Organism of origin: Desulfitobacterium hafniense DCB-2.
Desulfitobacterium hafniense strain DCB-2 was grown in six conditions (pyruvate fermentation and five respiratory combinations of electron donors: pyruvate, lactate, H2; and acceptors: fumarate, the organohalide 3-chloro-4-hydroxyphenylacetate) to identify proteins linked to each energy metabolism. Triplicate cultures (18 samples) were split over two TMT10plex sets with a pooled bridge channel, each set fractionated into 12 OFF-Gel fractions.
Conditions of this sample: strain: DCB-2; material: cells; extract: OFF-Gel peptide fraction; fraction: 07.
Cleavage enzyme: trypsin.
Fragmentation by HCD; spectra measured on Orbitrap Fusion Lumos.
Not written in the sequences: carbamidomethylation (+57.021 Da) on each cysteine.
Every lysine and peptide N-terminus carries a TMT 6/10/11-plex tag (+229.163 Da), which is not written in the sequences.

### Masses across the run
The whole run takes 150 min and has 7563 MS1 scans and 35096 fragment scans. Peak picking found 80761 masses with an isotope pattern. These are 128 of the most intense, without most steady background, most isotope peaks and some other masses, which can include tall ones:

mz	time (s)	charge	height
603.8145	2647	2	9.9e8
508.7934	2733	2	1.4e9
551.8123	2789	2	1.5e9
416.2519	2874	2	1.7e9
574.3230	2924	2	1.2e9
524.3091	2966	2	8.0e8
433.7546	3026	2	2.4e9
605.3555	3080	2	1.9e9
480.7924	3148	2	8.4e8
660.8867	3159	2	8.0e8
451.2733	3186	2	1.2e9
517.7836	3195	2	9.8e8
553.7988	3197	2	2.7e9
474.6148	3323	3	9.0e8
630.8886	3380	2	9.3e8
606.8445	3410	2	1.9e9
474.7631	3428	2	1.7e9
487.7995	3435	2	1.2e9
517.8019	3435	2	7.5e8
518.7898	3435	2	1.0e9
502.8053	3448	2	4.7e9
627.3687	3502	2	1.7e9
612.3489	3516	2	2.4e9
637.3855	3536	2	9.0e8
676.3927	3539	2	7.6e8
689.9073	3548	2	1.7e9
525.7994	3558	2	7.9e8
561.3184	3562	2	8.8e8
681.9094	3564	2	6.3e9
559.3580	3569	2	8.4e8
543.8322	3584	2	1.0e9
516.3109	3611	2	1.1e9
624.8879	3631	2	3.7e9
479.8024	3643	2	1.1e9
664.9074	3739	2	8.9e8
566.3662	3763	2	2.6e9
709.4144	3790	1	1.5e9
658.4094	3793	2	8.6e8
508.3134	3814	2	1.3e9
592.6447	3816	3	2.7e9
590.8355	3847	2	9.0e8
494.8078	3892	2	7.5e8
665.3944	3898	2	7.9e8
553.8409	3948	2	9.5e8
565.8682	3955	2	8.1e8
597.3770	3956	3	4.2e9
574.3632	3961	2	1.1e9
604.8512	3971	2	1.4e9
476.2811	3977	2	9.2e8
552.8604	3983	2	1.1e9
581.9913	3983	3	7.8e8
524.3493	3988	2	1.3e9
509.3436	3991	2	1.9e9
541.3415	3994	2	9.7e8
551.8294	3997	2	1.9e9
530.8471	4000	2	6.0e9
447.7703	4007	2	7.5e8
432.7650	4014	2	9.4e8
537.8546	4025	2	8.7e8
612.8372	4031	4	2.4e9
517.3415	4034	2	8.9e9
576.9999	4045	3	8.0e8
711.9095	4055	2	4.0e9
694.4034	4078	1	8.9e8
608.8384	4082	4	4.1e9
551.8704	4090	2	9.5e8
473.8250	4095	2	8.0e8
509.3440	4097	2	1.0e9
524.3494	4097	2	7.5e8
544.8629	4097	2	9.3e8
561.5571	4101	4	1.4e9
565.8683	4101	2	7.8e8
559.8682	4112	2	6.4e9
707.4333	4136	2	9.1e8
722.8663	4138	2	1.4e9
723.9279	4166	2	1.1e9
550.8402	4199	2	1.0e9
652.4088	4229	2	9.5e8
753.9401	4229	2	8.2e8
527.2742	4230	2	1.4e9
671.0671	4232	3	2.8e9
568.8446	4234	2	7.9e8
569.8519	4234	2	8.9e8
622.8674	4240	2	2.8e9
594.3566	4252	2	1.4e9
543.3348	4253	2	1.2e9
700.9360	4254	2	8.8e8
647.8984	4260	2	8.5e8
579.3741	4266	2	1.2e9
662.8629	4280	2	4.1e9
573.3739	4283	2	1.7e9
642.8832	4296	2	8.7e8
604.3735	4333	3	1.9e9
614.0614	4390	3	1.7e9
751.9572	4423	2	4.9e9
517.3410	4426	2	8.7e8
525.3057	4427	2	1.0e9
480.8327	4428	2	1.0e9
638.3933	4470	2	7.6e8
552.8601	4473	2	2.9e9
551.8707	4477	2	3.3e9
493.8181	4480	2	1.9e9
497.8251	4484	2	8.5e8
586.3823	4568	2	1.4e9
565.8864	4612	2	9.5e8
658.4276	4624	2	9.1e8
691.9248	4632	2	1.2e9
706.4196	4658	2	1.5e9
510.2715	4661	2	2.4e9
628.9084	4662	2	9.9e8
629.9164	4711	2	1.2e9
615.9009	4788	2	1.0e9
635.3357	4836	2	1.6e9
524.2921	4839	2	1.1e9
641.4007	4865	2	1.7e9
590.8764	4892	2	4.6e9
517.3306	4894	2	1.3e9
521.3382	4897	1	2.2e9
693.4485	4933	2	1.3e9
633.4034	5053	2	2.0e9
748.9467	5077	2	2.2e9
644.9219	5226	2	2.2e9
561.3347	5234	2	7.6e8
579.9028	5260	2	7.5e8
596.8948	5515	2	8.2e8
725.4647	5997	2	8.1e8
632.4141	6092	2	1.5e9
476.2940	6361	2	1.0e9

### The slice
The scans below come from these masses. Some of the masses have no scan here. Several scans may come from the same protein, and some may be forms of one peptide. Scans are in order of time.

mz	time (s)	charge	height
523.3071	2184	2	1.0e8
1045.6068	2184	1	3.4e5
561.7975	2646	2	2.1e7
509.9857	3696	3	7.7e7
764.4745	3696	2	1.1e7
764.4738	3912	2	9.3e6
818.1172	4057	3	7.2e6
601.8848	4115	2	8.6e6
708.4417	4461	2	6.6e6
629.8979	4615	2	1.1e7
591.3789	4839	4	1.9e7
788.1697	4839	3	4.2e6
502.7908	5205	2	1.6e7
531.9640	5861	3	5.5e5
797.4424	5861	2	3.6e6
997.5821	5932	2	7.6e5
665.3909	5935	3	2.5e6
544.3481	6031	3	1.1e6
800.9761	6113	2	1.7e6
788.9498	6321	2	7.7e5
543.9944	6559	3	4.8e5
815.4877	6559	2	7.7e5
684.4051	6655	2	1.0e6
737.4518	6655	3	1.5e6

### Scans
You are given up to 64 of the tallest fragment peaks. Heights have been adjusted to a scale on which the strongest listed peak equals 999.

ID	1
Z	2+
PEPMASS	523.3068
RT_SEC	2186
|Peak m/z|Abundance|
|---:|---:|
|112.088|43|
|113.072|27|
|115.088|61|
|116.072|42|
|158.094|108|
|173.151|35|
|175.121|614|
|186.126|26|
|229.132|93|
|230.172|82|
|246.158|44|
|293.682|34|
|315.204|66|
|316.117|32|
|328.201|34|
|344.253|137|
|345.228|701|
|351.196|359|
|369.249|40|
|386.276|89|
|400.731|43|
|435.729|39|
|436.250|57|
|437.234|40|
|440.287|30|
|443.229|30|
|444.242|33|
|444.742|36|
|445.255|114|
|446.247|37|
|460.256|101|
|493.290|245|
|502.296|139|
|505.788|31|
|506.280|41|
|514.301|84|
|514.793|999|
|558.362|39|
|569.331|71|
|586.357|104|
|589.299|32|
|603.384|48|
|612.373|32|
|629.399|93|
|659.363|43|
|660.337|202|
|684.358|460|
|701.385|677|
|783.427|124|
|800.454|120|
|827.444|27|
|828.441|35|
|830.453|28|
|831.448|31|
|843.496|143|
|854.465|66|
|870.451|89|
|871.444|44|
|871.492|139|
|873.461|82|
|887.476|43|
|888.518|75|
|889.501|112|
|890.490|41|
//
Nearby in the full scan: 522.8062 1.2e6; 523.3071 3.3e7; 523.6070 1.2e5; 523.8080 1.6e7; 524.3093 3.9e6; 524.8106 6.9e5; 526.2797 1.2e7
Suggested sequence: RAEDVAR
Probability: 99%
From: Small ribosomal subunit protein uS5 (rpsE, B8G1Y3)
Annotated peaks: [(514.793, "prec-NH3++"), (345.228, "y3"), (701.385, "b4"), (175.121, "y1"), (684.358, "b4-NH3"), (351.196, "b4++"), (660.337, "y6"), (843.496, "a6"), (871.492, "b6"), (783.427, "b5-NH3"), (800.454, "b5"), (158.094, "y1-NH3"), (586.357, "b3"), (460.256, "y4"), (229.132, "y2-NH3"), (386.276, "b1"), (514.301, "prec-H2O++"), (230.172, "whole tag"), (569.331, "b3-NH3"), (854.465, "b6-NH3"), (436.250, "b6++"), (246.158, "y2"), (400.731, "b5++"), (112.088, "imm. R-NH3"), (558.362, "a3"), (328.201, "y3-NH3"), (316.117, "int AED"), (589.299, "y5"), (440.287, "b2-NH3"), (443.229, "y4-NH3")]

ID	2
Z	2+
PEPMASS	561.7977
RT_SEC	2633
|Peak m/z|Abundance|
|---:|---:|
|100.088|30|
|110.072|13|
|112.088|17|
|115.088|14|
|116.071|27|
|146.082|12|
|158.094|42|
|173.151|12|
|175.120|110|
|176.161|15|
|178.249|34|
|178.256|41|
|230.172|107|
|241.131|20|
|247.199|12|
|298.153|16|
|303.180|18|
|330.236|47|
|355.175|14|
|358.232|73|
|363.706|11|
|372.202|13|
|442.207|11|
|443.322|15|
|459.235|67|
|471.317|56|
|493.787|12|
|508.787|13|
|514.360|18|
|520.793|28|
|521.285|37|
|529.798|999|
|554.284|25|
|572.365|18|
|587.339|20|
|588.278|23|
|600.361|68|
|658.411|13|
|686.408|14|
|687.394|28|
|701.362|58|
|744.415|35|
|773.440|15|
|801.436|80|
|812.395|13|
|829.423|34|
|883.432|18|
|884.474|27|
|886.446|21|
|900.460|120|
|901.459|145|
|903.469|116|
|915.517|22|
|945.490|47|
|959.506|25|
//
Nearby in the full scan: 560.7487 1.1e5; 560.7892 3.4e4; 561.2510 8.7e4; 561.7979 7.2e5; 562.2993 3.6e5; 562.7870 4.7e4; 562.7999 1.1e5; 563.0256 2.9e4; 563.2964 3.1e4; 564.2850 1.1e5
Suggested sequence: QLESGGM(ox)R
Probability: 99%
From: DNA polymerase III subunit alpha (Dhaf_2410, B8FTK4)
Annotated peaks: [(529.798, "prec-CH4SO++"), (175.120, "y1"), (230.172, "whole tag"), (801.436, "b6"), (358.232, "b1"), (600.361, "b3"), (459.235, "y5-CH4SO"), (701.362, "y7-CH4SO"), (471.317, "b2"), (330.236, "a1"), (158.094, "y1-NH3"), (744.415, "b5"), (687.394, "b4"), (884.474, "b7-CH4SO"), (588.278, "y6-CH4SO"), (572.365, "a3"), (112.088, "imm. R-NH3"), (773.440, "a6"), (443.322, "a2"), (372.202, "y4-CH4SO")]

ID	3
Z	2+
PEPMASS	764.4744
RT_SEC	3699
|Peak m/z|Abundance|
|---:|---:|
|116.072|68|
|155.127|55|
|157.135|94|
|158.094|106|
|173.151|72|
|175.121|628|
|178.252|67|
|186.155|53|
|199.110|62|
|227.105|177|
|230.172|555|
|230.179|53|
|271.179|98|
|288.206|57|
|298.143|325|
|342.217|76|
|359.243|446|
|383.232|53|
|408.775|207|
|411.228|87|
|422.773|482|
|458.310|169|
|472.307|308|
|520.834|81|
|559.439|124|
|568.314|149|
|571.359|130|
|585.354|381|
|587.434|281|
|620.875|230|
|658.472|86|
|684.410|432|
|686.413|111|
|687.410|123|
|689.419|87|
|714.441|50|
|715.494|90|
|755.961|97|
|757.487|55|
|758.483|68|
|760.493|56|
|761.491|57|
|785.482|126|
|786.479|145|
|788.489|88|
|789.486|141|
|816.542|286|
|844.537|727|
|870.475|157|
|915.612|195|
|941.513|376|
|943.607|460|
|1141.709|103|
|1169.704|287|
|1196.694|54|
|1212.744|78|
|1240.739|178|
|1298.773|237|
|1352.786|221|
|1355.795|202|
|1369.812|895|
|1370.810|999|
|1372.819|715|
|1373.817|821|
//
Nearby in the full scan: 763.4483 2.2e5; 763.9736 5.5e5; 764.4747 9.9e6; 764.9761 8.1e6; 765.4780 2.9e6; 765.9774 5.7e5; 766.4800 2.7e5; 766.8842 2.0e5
Suggested sequence: KAGEVPEAIR
Probability: 99%
From: Small ribosomal subunit protein uS5 (rpsE, B8G1Y3)
Annotated peaks: [(844.537, "b4"), (175.121, "y1"), (230.172, "whole tag"), (943.607, "b5"), (359.243, "y3"), (684.410, "y6"), (585.354, "b7++"), (941.513, "y9"), (298.143, "int PEA"), (472.307, "b5++"), (1169.704, "b7"), (816.542, "a4"), (587.434, "b1"), (620.875, "b8++"), (915.612, "a5"), (1240.739, "b8"), (227.105, "int PE"), (870.475, "y8"), (568.314, "y5-NH3"), (559.439, "a1"), (158.094, "y1-NH3"), (1141.709, "a7"), (271.179, "y2-NH3"), (755.961, "prec-NH3++"), (715.494, "b3"), (411.228, "int PEAI"), (658.472, "b2"), (520.834, "b6++"), (1212.744, "a8"), (342.217, "y3-NH3"), (199.110, "int PE-CO"), (288.206, "y2")]

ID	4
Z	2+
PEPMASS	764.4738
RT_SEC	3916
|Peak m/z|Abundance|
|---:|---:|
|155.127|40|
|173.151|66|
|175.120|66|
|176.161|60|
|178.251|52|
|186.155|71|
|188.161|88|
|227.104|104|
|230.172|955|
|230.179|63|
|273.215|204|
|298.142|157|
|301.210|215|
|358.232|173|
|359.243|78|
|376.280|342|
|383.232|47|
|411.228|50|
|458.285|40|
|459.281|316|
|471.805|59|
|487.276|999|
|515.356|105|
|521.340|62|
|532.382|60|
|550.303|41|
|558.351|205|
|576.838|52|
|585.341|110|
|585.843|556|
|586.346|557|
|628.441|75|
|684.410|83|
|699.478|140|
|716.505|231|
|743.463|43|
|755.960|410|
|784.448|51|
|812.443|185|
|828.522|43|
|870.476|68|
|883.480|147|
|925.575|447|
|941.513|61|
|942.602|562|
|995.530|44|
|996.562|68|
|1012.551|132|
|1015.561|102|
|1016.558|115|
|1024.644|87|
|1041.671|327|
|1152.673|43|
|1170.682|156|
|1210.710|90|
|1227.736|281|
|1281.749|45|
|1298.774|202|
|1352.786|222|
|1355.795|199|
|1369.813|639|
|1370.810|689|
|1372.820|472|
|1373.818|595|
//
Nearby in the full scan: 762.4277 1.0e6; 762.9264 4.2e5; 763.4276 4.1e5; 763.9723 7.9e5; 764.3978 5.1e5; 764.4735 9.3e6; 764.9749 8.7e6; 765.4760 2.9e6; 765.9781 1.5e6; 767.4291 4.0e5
Suggested sequence: AGEVPEAIRK
Probability: 99%
From: Small ribosomal subunit protein uS5 (rpsE, B8G1Y3)
Annotated peaks: [(487.276, "b3"), (230.172, "whole tag"), (942.602, "y6"), (586.346, "b4"), (925.575, "y6-NH3"), (755.960, "prec-NH3++"), (376.280, "y1"), (1041.671, "y7"), (459.281, "a3"), (1227.736, "y9"), (716.505, "y4"), (301.210, "b1"), (558.351, "a4"), (273.215, "a1"), (812.443, "b6"), (358.232, "b2"), (298.142, "int PEA"), (883.480, "b7"), (699.478, "y4-NH3"), (515.356, "y2-NH3"), (227.104, "int PE"), (1210.710, "y9-NH3"), (1024.644, "y7-NH3"), (628.441, "y3-NH3"), (996.562, "b8"), (521.340, "y7++"), (532.382, "y2"), (471.805, "y6++"), (576.838, "b9++"), (784.448, "a6"), (411.228, "int PEAI"), (828.522, "y5-NH3"), (1152.673, "b9")]

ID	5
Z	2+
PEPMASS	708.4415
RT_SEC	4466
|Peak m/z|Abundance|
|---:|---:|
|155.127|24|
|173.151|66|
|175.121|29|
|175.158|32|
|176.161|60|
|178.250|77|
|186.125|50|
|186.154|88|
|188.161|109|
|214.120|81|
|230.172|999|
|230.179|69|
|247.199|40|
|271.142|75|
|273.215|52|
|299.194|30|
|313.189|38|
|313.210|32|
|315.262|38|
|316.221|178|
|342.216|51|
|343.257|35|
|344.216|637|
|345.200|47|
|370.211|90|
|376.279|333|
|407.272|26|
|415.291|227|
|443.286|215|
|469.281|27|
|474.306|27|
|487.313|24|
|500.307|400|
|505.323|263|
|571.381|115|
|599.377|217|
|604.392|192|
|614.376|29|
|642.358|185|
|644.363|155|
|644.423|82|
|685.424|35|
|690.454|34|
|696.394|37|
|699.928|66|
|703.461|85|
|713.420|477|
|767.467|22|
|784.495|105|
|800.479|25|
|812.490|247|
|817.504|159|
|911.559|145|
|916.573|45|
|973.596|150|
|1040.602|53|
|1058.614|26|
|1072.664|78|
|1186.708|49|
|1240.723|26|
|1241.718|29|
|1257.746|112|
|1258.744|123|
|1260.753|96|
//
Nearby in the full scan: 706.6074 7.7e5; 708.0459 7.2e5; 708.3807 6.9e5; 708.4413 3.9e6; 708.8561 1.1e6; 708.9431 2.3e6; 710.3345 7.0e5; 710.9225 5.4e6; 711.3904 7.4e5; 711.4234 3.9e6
Suggested sequence: NVGVNVVEK
Probability: 99%
From: DNA polymerase III subunit alpha (Dhaf_2410, B8FTK4)
Annotated peaks: [(230.172, "whole tag"), (344.216, "b1"), (713.420, "b5"), (500.307, "b3"), (376.279, "y1"), (505.323, "y2"), (812.490, "b6"), (415.291, "a2"), (599.377, "b4"), (443.286, "b2"), (604.392, "y3"), (316.221, "a1"), (817.504, "y5"), (973.596, "y7"), (911.559, "b7"), (571.381, "a4"), (784.495, "a6"), (370.211, "int VGVN"), (703.461, "y4"), (214.120, "int VN"), (1072.664, "y8"), (271.142, "int GVN"), (699.928, "prec-NH3++"), (1040.602, "b8"), (186.125, "int VN-CO"), (916.573, "y6"), (313.189, "int VNV"), (696.394, "b5-NH3"), (685.424, "a5"), (800.479, "y5-NH3"), (487.313, "y2-H2O")]

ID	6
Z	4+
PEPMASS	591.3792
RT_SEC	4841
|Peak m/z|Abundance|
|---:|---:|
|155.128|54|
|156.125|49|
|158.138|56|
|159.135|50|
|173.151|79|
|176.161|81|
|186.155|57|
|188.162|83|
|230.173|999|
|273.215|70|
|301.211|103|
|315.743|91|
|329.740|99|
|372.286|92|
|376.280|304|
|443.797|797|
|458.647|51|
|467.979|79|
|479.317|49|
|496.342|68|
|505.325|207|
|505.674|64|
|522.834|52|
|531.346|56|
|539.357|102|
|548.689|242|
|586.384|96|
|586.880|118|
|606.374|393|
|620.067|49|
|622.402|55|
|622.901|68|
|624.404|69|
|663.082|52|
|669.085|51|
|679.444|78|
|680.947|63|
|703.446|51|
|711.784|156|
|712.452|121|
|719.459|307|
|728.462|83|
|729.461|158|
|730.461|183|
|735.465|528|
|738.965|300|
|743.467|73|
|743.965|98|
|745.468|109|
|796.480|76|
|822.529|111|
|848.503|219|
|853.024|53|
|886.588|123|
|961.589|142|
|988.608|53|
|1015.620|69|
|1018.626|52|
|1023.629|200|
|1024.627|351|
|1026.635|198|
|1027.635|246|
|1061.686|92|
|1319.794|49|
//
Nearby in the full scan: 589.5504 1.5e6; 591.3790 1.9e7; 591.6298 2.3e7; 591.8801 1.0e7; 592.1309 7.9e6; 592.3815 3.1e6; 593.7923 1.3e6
Suggested sequence: AKIDASKLELTEK
Probability: 99%
From: Small ribosomal subunit protein uS5 (rpsE, B8G1Y3)
Annotated peaks: [(230.173, "whole tag"), (443.797, "b4++"), (606.374, "y3"), (719.459, "y4"), (376.280, "y1"), (738.965, "y9++"), (1027.635, "b6-NH3"), (548.689, "b9+++"), (848.503, "y5"), (505.325, "y2"), (961.589, "y6"), (886.588, "b4"), (586.880, "prec-H2O++++"), (822.529, "b9++"), (301.211, "b1"), (329.740, "b2++"), (586.384, "b10+++"), (467.979, "b7+++"), (796.480, "y10++"), (273.215, "a1"), (505.674, "b8+++"), (853.024, "y11++"), (522.834, "b6++"), (663.082, "b12+++"), (703.446, "y8++"), (620.067, "b11+++"), (479.317, "b5++")]

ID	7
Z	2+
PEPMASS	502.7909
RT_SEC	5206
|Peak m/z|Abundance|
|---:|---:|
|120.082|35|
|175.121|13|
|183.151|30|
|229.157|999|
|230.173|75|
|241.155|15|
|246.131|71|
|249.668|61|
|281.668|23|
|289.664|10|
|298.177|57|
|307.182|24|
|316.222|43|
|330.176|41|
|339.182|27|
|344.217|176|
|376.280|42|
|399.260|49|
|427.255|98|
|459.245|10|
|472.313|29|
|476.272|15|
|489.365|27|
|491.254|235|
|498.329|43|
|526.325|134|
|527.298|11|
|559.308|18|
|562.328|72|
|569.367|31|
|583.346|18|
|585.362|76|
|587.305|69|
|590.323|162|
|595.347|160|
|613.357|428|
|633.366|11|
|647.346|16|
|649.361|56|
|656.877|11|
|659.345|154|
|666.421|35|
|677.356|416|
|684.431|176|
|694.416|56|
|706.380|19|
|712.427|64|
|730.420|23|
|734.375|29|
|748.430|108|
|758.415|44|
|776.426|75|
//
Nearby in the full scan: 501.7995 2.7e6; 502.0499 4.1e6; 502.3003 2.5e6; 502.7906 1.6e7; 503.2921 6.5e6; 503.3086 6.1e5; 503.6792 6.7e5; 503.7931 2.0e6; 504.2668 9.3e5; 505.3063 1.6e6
Suggested sequence: NM(ox)VSVPL
Probability: 98%
From: Small ribosomal subunit protein uS5 (rpsE, B8G1Y3)
Annotated peaks: [(229.157, "y2"), (613.357, "b4-CH4SO"), (677.356, "b4"), (491.254, "b2"), (344.217, "b1"), (590.323, "b3"), (659.345, "b4-H2O"), (526.325, "b3-CH4SO"), (748.430, "a5"), (427.255, "b2-CH4SO"), (776.426, "b5"), (230.173, "whole tag"), (562.328, "a3"), (712.427, "b5-CH4SO"), (649.361, "a4"), (758.415, "b5-H2O"), (316.222, "a1")]

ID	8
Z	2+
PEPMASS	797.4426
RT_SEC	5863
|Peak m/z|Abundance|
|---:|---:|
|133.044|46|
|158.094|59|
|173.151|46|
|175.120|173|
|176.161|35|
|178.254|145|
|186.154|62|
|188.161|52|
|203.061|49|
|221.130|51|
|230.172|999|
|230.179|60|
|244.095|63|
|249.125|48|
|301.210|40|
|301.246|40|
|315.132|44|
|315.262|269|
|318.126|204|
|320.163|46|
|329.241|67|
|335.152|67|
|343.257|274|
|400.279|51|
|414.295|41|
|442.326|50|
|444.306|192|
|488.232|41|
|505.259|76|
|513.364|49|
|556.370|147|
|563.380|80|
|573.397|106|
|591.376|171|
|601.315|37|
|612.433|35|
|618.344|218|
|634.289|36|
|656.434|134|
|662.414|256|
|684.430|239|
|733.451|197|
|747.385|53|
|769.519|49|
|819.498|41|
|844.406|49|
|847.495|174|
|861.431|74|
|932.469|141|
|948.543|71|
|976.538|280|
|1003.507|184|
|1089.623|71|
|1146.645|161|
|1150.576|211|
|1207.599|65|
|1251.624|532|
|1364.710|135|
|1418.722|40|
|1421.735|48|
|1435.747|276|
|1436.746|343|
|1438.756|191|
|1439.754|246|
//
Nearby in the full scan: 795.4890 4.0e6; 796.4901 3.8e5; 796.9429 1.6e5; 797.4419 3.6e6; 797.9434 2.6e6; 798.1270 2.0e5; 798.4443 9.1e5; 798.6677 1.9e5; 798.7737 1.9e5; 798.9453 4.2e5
Suggested sequence: ITFAANELGICR
Probability: 99%
From: Putative RNA methylase (Dhaf_3242, B8G1K8)
Annotated peaks: [(230.172, "whole tag"), (1251.624, "y11"), (976.538, "b7"), (343.257, "b1"), (315.262, "a1"), (662.414, "b4"), (618.344, "y5"), (1150.576, "y10"), (318.126, "y2-NH3"), (733.451, "b5"), (444.306, "b2"), (1003.507, "y9"), (847.495, "b6"), (175.120, "y1"), (591.376, "b3"), (1146.645, "b9"), (932.469, "y8"), (563.380, "a3"), (505.259, "y4"), (861.431, "y7"), (1089.623, "b8"), (948.543, "a7"), (335.152, "y2"), (244.095, "int NE"), (158.094, "y1-NH3"), (747.385, "y6"), (221.130, "int TF-CO"), (844.406, "y7-NH3"), (249.125, "int TF"), (320.163, "int TFA"), (133.044, "imm. C(cam)"), (315.132, "int ANE"), (819.498, "a6"), (488.232, "y4-NH3"), (601.315, "y5-NH3")]

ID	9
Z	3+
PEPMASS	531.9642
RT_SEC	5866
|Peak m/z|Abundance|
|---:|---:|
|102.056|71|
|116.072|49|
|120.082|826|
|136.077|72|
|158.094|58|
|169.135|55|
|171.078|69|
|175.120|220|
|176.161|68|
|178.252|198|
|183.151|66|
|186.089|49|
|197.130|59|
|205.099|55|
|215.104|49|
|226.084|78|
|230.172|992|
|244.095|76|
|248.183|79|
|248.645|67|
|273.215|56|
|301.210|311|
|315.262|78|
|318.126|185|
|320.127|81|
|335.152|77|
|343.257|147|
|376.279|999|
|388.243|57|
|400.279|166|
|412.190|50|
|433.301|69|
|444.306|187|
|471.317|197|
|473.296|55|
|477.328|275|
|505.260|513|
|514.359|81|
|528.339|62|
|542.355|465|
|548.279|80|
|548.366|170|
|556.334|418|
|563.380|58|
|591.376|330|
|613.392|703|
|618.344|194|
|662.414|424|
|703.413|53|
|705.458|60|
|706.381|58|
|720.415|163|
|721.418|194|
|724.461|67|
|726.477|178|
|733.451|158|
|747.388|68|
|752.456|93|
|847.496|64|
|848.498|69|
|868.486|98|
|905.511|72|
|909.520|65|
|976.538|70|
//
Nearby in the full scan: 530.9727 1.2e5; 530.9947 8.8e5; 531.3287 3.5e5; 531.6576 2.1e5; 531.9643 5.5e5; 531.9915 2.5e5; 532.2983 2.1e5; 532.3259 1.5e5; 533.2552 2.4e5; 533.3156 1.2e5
The same neutral mass as scan 8, in a different charge state and at about the same time. The peaks in common include that scan's b5, b6, b7, y1, y2, y4, y5 and y6.
Suggested sequence: ITFAANELGICR
Probability: 99%
From: Putative RNA methylase (Dhaf_3242, B8G1K8)
Annotated peaks: [(230.172, "whole tag"), (120.082, "imm. F"), (505.260, "y4"), (662.414, "b4"), (591.376, "b3"), (175.120, "y1"), (618.344, "y5"), (444.306, "b2"), (318.126, "y2-NH3"), (733.451, "b5"), (343.257, "b1"), (315.262, "a1"), (335.152, "y2"), (102.056, "imm. E"), (976.538, "b7"), (848.498, "b6 13C"), (747.388, "y6"), (847.496, "b6"), (705.458, "a5"), (563.380, "a3"), (158.094, "y1-NH3")]

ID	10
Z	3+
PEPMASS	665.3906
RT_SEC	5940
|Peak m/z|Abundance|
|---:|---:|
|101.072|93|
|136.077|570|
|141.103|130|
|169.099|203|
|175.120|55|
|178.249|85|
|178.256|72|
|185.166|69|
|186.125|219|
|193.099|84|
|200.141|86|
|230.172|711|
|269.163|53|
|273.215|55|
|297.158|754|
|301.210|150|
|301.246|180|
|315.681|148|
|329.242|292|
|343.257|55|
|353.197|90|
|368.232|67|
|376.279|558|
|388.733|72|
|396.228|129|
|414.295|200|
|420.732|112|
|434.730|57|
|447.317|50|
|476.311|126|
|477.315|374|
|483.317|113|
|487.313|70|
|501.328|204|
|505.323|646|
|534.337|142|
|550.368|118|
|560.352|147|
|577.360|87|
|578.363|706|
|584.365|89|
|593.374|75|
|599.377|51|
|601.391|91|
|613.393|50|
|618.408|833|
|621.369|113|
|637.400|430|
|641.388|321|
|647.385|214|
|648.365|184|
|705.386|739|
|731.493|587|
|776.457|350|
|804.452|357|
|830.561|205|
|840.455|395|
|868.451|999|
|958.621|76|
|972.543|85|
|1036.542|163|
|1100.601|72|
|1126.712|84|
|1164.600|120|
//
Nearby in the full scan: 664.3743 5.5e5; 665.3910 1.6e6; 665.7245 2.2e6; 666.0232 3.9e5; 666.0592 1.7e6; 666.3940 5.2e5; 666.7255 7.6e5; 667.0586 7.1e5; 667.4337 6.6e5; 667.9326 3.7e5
Suggested sequence: ALSM(ox)GYPAQVILEK
Probability: 99%
From: Cobalamin B12-binding domain protein (Dhaf_4321, B8FUQ6)
Annotated peaks: [(868.451, "b6"), (618.408, "y3"), (297.158, "int PAQ"), (705.386, "b5"), (230.172, "whole tag"), (505.323, "y2"), (731.493, "y4"), (136.077, "imm. Y"), (376.279, "y1"), (840.455, "a6"), (804.452, "b6-CH4SO"), (641.388, "b5-CH4SO"), (830.561, "y5"), (501.328, "b3"), (169.099, "int PA"), (414.295, "b2"), (648.365, "b4"), (1036.542, "b8"), (301.210, "b1"), (141.103, "int PA-CO"), (396.228, "int PAQV"), (1164.600, "b9"), (483.317, "b3-H2O"), (101.072, "imm. Q"), (584.365, "b4-CH4SO"), (972.543, "b8-CH4SO"), (1126.712, "y8"), (958.621, "y6"), (1100.601, "b9-CH4SO"), (487.313, "y2-H2O"), (273.215, "a1")]

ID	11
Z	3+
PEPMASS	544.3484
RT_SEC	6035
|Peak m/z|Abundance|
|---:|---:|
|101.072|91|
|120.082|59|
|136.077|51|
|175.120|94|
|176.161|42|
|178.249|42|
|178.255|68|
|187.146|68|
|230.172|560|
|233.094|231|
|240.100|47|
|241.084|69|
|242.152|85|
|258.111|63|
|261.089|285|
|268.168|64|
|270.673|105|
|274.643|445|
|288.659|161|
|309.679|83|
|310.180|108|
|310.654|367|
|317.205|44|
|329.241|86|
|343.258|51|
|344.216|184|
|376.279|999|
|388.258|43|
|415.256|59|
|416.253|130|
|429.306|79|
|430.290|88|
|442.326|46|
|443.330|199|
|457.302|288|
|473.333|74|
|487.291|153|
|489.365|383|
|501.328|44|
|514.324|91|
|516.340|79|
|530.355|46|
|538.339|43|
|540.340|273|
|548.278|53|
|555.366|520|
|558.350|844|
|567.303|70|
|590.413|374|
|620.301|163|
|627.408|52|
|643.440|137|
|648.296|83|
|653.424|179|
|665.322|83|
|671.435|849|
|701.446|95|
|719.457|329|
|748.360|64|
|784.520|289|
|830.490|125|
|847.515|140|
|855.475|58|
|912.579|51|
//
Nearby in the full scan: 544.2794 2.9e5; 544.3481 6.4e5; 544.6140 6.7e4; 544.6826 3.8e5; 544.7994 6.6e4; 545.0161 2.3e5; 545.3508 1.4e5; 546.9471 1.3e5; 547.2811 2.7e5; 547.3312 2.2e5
Suggested sequence: NLTIIQETLK
Probability: 99%
From: DNA polymerase III subunit alpha (Dhaf_2410, B8FTK4)
Annotated peaks: [(376.279, "y1"), (671.435, "b4"), (558.350, "b3"), (230.172, "whole tag"), (489.365, "y2"), (590.413, "y3"), (719.457, "y4"), (784.520, "b5"), (457.302, "b2"), (540.340, "b3-H2O"), (344.216, "b1"), (653.424, "b4-H2O"), (847.515, "y5"), (643.440, "a4"), (830.490, "y5-NH3"), (701.446, "y4-H2O"), (101.072, "imm. Q"), (242.152, "int IQ"), (429.306, "a2"), (258.111, "int QE"), (415.256, "y5-H2O++"), (912.579, "b6"), (240.100, "int QE-H2O"), (530.355, "a3"), (538.339, "prec-H2O+++")]

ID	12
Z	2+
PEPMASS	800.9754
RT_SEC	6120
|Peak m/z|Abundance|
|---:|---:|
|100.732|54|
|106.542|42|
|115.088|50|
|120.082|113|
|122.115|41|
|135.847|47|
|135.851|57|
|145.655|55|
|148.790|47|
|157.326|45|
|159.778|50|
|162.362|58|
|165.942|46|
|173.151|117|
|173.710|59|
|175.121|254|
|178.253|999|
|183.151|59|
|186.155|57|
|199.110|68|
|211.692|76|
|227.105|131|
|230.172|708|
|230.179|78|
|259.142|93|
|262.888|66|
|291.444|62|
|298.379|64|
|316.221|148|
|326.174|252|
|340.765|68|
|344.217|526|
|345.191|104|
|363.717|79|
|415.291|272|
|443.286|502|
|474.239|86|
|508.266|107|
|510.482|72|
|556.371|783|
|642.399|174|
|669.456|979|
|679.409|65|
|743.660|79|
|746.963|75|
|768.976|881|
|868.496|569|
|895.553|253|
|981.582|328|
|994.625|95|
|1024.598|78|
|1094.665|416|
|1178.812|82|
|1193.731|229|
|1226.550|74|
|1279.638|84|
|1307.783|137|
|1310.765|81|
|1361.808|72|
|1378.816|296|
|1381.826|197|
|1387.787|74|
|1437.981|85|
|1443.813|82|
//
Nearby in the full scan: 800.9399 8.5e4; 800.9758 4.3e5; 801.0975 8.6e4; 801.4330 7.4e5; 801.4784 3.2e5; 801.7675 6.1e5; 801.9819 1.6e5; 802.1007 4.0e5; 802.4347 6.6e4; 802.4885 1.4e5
Suggested sequence: NVIIPEVLM(ox)ATR
Probability: 80%
Other contenders: other, probability 20%
From: Cobalamin B12-binding domain protein (Dhaf_4321, B8FUQ6), if the peptide is right
Annotated peaks: [(669.456, "b4"), (768.976, "prec-CH4SO++"), (556.371, "b3"), (230.172, "whole tag"), (868.496, "y8-CH4SO"), (344.217, "b1"), (443.286, "b2"), (1094.665, "y10-CH4SO"), (981.582, "y9-CH4SO"), (415.291, "a2"), (175.121, "y1"), (895.553, "b6"), (326.174, "int PEV"), (1193.731, "y11-CH4SO"), (642.399, "y6-CH4SO"), (316.221, "a1"), (1307.783, "b10-H2O"), (345.191, "y6-NH3++"), (994.625, "b7"), (259.142, "y2-NH3")]

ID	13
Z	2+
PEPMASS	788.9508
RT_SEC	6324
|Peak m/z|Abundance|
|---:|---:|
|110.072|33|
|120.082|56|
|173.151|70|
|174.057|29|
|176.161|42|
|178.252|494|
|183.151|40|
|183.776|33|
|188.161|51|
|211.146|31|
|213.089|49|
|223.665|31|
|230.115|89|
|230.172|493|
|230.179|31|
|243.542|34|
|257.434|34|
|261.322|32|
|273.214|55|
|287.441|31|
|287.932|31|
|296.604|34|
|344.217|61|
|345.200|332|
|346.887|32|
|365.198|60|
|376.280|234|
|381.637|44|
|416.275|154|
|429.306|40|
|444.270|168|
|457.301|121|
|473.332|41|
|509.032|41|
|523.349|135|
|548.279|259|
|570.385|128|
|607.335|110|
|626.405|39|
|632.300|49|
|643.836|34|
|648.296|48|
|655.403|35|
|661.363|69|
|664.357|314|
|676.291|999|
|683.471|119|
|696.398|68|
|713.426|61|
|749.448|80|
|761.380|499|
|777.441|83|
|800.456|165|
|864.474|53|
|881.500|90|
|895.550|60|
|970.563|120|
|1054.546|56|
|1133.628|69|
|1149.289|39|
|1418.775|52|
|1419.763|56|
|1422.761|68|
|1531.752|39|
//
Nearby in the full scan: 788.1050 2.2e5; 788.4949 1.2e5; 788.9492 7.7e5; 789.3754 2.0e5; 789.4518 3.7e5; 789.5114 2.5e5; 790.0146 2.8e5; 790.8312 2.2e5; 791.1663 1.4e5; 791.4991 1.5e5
Suggested sequence: DVYGISW(kyn)FK
Probability: 90%
From: Putative RNA methylase (Dhaf_3242, B8G1K8)
Annotated peaks: [(230.172, "whole tag"), (345.200, "b1"), (664.357, "b4"), (376.280, "y1"), (444.270, "b2"), (800.456, "y4"), (416.275, "a2"), (523.349, "y2"), (970.563, "y6"), (607.335, "b3"), (777.441, "b5"), (749.448, "a5"), (1133.628, "y7"), (696.398, "y3-NH3"), (713.426, "y3"), (1054.546, "b7"), (120.082, "imm. F"), (864.474, "b6")]

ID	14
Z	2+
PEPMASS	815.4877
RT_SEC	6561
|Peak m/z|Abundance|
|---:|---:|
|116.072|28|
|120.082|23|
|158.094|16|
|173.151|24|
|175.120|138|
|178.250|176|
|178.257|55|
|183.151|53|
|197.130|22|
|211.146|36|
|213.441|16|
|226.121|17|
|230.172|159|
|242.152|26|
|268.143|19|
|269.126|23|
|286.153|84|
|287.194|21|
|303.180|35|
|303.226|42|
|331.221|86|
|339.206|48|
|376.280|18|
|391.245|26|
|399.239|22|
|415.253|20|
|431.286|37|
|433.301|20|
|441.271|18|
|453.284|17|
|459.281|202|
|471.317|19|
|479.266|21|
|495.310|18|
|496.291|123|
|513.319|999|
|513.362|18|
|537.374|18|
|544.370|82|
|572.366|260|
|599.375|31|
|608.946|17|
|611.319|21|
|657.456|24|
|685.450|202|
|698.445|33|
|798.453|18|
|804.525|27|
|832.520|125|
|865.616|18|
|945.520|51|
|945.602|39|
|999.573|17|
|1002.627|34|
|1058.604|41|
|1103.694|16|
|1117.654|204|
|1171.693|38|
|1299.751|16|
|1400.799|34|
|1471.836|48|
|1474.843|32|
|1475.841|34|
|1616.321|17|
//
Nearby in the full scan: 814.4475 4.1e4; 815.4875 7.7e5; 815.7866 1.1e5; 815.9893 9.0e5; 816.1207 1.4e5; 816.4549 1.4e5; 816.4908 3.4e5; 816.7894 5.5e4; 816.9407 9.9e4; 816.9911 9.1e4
Suggested sequence: TQLIFLGDPLQR
Probability: 99%
From: DNA 3'-5' helicase (Dhaf_0641, B8FV60)
Annotated peaks: [(513.319, "y4"), (572.366, "b3"), (1117.654, "b8"), (459.281, "b2"), (685.450, "b4"), (230.172, "whole tag"), (175.120, "y1"), (832.520, "b5"), (496.291, "y4-NH3"), (331.221, "b1"), (286.153, "y2-NH3"), (544.370, "a3"), (183.151, "int PL-CO"), (945.520, "y8"), (339.206, "int PLQ"), (303.226, "a1"), (1058.604, "y9"), (945.602, "b6"), (1171.693, "y10"), (431.286, "a2"), (211.146, "int PL"), (303.180, "y2"), (1002.627, "b7"), (804.525, "a5"), (242.152, "int QL"), (657.456, "a4"), (120.082, "imm. F"), (399.239, "y3-NH3"), (611.319, "y5-NH3"), (441.271, "b2-H2O"), (495.310, "y4-H2O"), (798.453, "y7"), (1299.751, "y11"), (158.094, "y1-NH3")]

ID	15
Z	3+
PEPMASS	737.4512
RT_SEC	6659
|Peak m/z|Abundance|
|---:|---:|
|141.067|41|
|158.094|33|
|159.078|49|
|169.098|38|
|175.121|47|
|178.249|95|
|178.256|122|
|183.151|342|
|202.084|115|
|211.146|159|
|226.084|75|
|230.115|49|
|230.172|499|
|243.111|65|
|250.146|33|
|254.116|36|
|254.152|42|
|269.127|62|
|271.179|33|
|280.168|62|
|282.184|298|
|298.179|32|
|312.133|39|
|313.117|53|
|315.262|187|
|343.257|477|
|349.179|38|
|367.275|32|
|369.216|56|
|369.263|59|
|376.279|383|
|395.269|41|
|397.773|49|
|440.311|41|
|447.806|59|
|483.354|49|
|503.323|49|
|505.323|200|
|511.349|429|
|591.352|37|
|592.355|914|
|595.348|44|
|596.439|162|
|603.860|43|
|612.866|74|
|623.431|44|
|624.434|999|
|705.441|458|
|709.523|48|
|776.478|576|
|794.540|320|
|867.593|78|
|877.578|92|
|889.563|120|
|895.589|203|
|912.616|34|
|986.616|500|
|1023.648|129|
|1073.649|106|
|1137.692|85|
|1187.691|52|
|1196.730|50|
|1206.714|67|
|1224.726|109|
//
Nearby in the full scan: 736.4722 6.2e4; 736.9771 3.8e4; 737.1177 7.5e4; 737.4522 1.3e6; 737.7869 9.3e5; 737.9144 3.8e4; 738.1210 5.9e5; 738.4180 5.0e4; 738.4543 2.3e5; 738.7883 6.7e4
Suggested sequence: LPALLGTQNSPIAISEK
Probability: 99%
From: DNA 3'-5' helicase (Dhaf_0641, B8FV60)
Annotated peaks: [(624.434, "b4"), (592.355, "y3"), (776.478, "y5"), (986.616, "y7"), (230.172, "whole tag"), (343.257, "b1"), (705.441, "y4"), (511.349, "b3"), (376.279, "y1"), (183.151, "int PI-CO"), (794.540, "b6"), (282.184, "int PAL"), (895.589, "b7"), (505.323, "y2"), (315.262, "a1"), (596.439, "a4"), (211.146, "int PI"), (1023.648, "b8"), (889.563, "y6"), (202.084, "int NS"), (1224.726, "b10"), (1073.649, "y8"), (877.578, "b7-H2O"), (1137.692, "b9"), (867.593, "a7"), (1206.714, "b10-H2O"), (243.111, "int QN"), (280.168, "int SPI-H2O"), (369.216, "int SPIA"), (1187.691, "y9"), (1196.730, "a10"), (159.078, "int GT"), (483.354, "a3"), (230.115, "int TQ"), (440.311, "b2"), (395.269, "int PALL"), (141.067, "int GT-H2O"), (169.098, "int PA"), (298.179, "int SPI")]

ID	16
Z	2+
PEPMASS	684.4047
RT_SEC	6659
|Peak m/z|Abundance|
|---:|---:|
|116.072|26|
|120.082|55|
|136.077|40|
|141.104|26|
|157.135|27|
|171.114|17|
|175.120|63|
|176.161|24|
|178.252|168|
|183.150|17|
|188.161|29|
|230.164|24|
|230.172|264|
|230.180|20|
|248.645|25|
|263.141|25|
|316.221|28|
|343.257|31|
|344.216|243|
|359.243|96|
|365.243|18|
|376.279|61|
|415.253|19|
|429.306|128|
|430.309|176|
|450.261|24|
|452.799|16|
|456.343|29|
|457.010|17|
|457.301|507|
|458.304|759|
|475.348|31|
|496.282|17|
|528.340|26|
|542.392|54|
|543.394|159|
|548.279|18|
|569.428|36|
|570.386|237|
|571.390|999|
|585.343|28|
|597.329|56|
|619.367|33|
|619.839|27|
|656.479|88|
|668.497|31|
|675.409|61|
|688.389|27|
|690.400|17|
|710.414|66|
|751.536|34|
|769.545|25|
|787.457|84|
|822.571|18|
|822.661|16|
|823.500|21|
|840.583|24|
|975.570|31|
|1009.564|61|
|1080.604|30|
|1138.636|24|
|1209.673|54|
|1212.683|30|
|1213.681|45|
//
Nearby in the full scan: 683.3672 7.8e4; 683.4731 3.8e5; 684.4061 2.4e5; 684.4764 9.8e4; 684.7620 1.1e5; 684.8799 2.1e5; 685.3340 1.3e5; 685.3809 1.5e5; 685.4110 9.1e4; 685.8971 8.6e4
Suggested sequence: YGFLIADALR
Probability: 90%
From: DNA 3'-5' helicase (Dhaf_0641, B8FV60)
Annotated peaks: [(230.172, "whole tag"), (359.243, "y3"), (710.414, "b4"), (175.120, "y1"), (1009.564, "b7"), (597.329, "b3"), (120.082, "imm. F"), (136.077, "imm. Y"), (975.570, "y9"), (1080.604, "b8"), (450.261, "b2"), (823.500, "b5"), (365.243, "a1")]

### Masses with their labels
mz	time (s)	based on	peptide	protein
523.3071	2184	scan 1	RAEDVAR	rpsE
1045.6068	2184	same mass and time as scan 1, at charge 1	RAEDVAR	rpsE
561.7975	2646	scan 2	QLESGGM(ox)R	DNA polymerase III subunit alpha (B8FTK4)
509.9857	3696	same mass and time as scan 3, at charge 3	KAGEVPEAIR	rpsE
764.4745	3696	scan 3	KAGEVPEAIR	rpsE
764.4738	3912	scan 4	AGEVPEAIRK	rpsE
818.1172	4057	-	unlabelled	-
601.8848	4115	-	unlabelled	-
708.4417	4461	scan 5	NVGVNVVEK	DNA polymerase III subunit alpha (B8FTK4)
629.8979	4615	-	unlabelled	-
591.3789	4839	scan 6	AKIDASKLELTEK	rpsE
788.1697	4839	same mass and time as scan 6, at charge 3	AKIDASKLELTEK	rpsE
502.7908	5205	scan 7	NM(ox)VSVPL	rpsE
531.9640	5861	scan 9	ITFAANELGICR	Putative RNA methylase (B8G1K8)
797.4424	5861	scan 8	ITFAANELGICR	Putative RNA methylase (B8G1K8)
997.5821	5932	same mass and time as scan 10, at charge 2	ALSM(ox)GYPAQVILEK	Cobalamin B12-binding domain protein (B8FUQ6)
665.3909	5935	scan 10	ALSM(ox)GYPAQVILEK	Cobalamin B12-binding domain protein (B8FUQ6)
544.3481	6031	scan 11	NLTIIQETLK	DNA polymerase III subunit alpha (B8FTK4)
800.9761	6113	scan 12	NVIIPEVLM(ox)ATR (uncertain)	Cobalamin B12-binding domain protein (B8FUQ6), if the peptide is right
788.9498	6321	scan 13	DVYGISW(kyn)FK	Putative RNA methylase (B8G1K8)
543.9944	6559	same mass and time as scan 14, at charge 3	TQLIFLGDPLQR	DNA 3'-5' helicase (B8FV60)
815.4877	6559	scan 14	TQLIFLGDPLQR	DNA 3'-5' helicase (B8FV60)
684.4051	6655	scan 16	YGFLIADALR	DNA 3'-5' helicase (B8FV60)
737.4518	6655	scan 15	LPALLGTQNSPIAISEK	DNA 3'-5' helicase (B8FV60)

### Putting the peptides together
- Scans 1, 3, 4, 6 and 7: 5 peptides of Small ribosomal subunit protein uS5 (rpsE, B8G1Y3). These scans cover residues 2-14, 52-62, 70-76 and 149-155 of its 166 residues.
- Scans 2, 5 and 11: 3 peptides of DNA polymerase III subunit alpha (Dhaf_2410, B8FTK4). These scans cover residues 556-565, 601-608 and 834-842 of its 1190 residues.
- Scans 8, 9 and 13: 2 peptides of Putative RNA methylase (Dhaf_3242, B8G1K8). These scans cover residues 37-48 and 124-132 of its 382 residues.
- Scans 14, 15 and 16: 3 peptides of DNA 3'-5' helicase (Dhaf_0641, B8FV60). These scans cover residues 88-104, 121-130 and 251-262 of its 602 residues.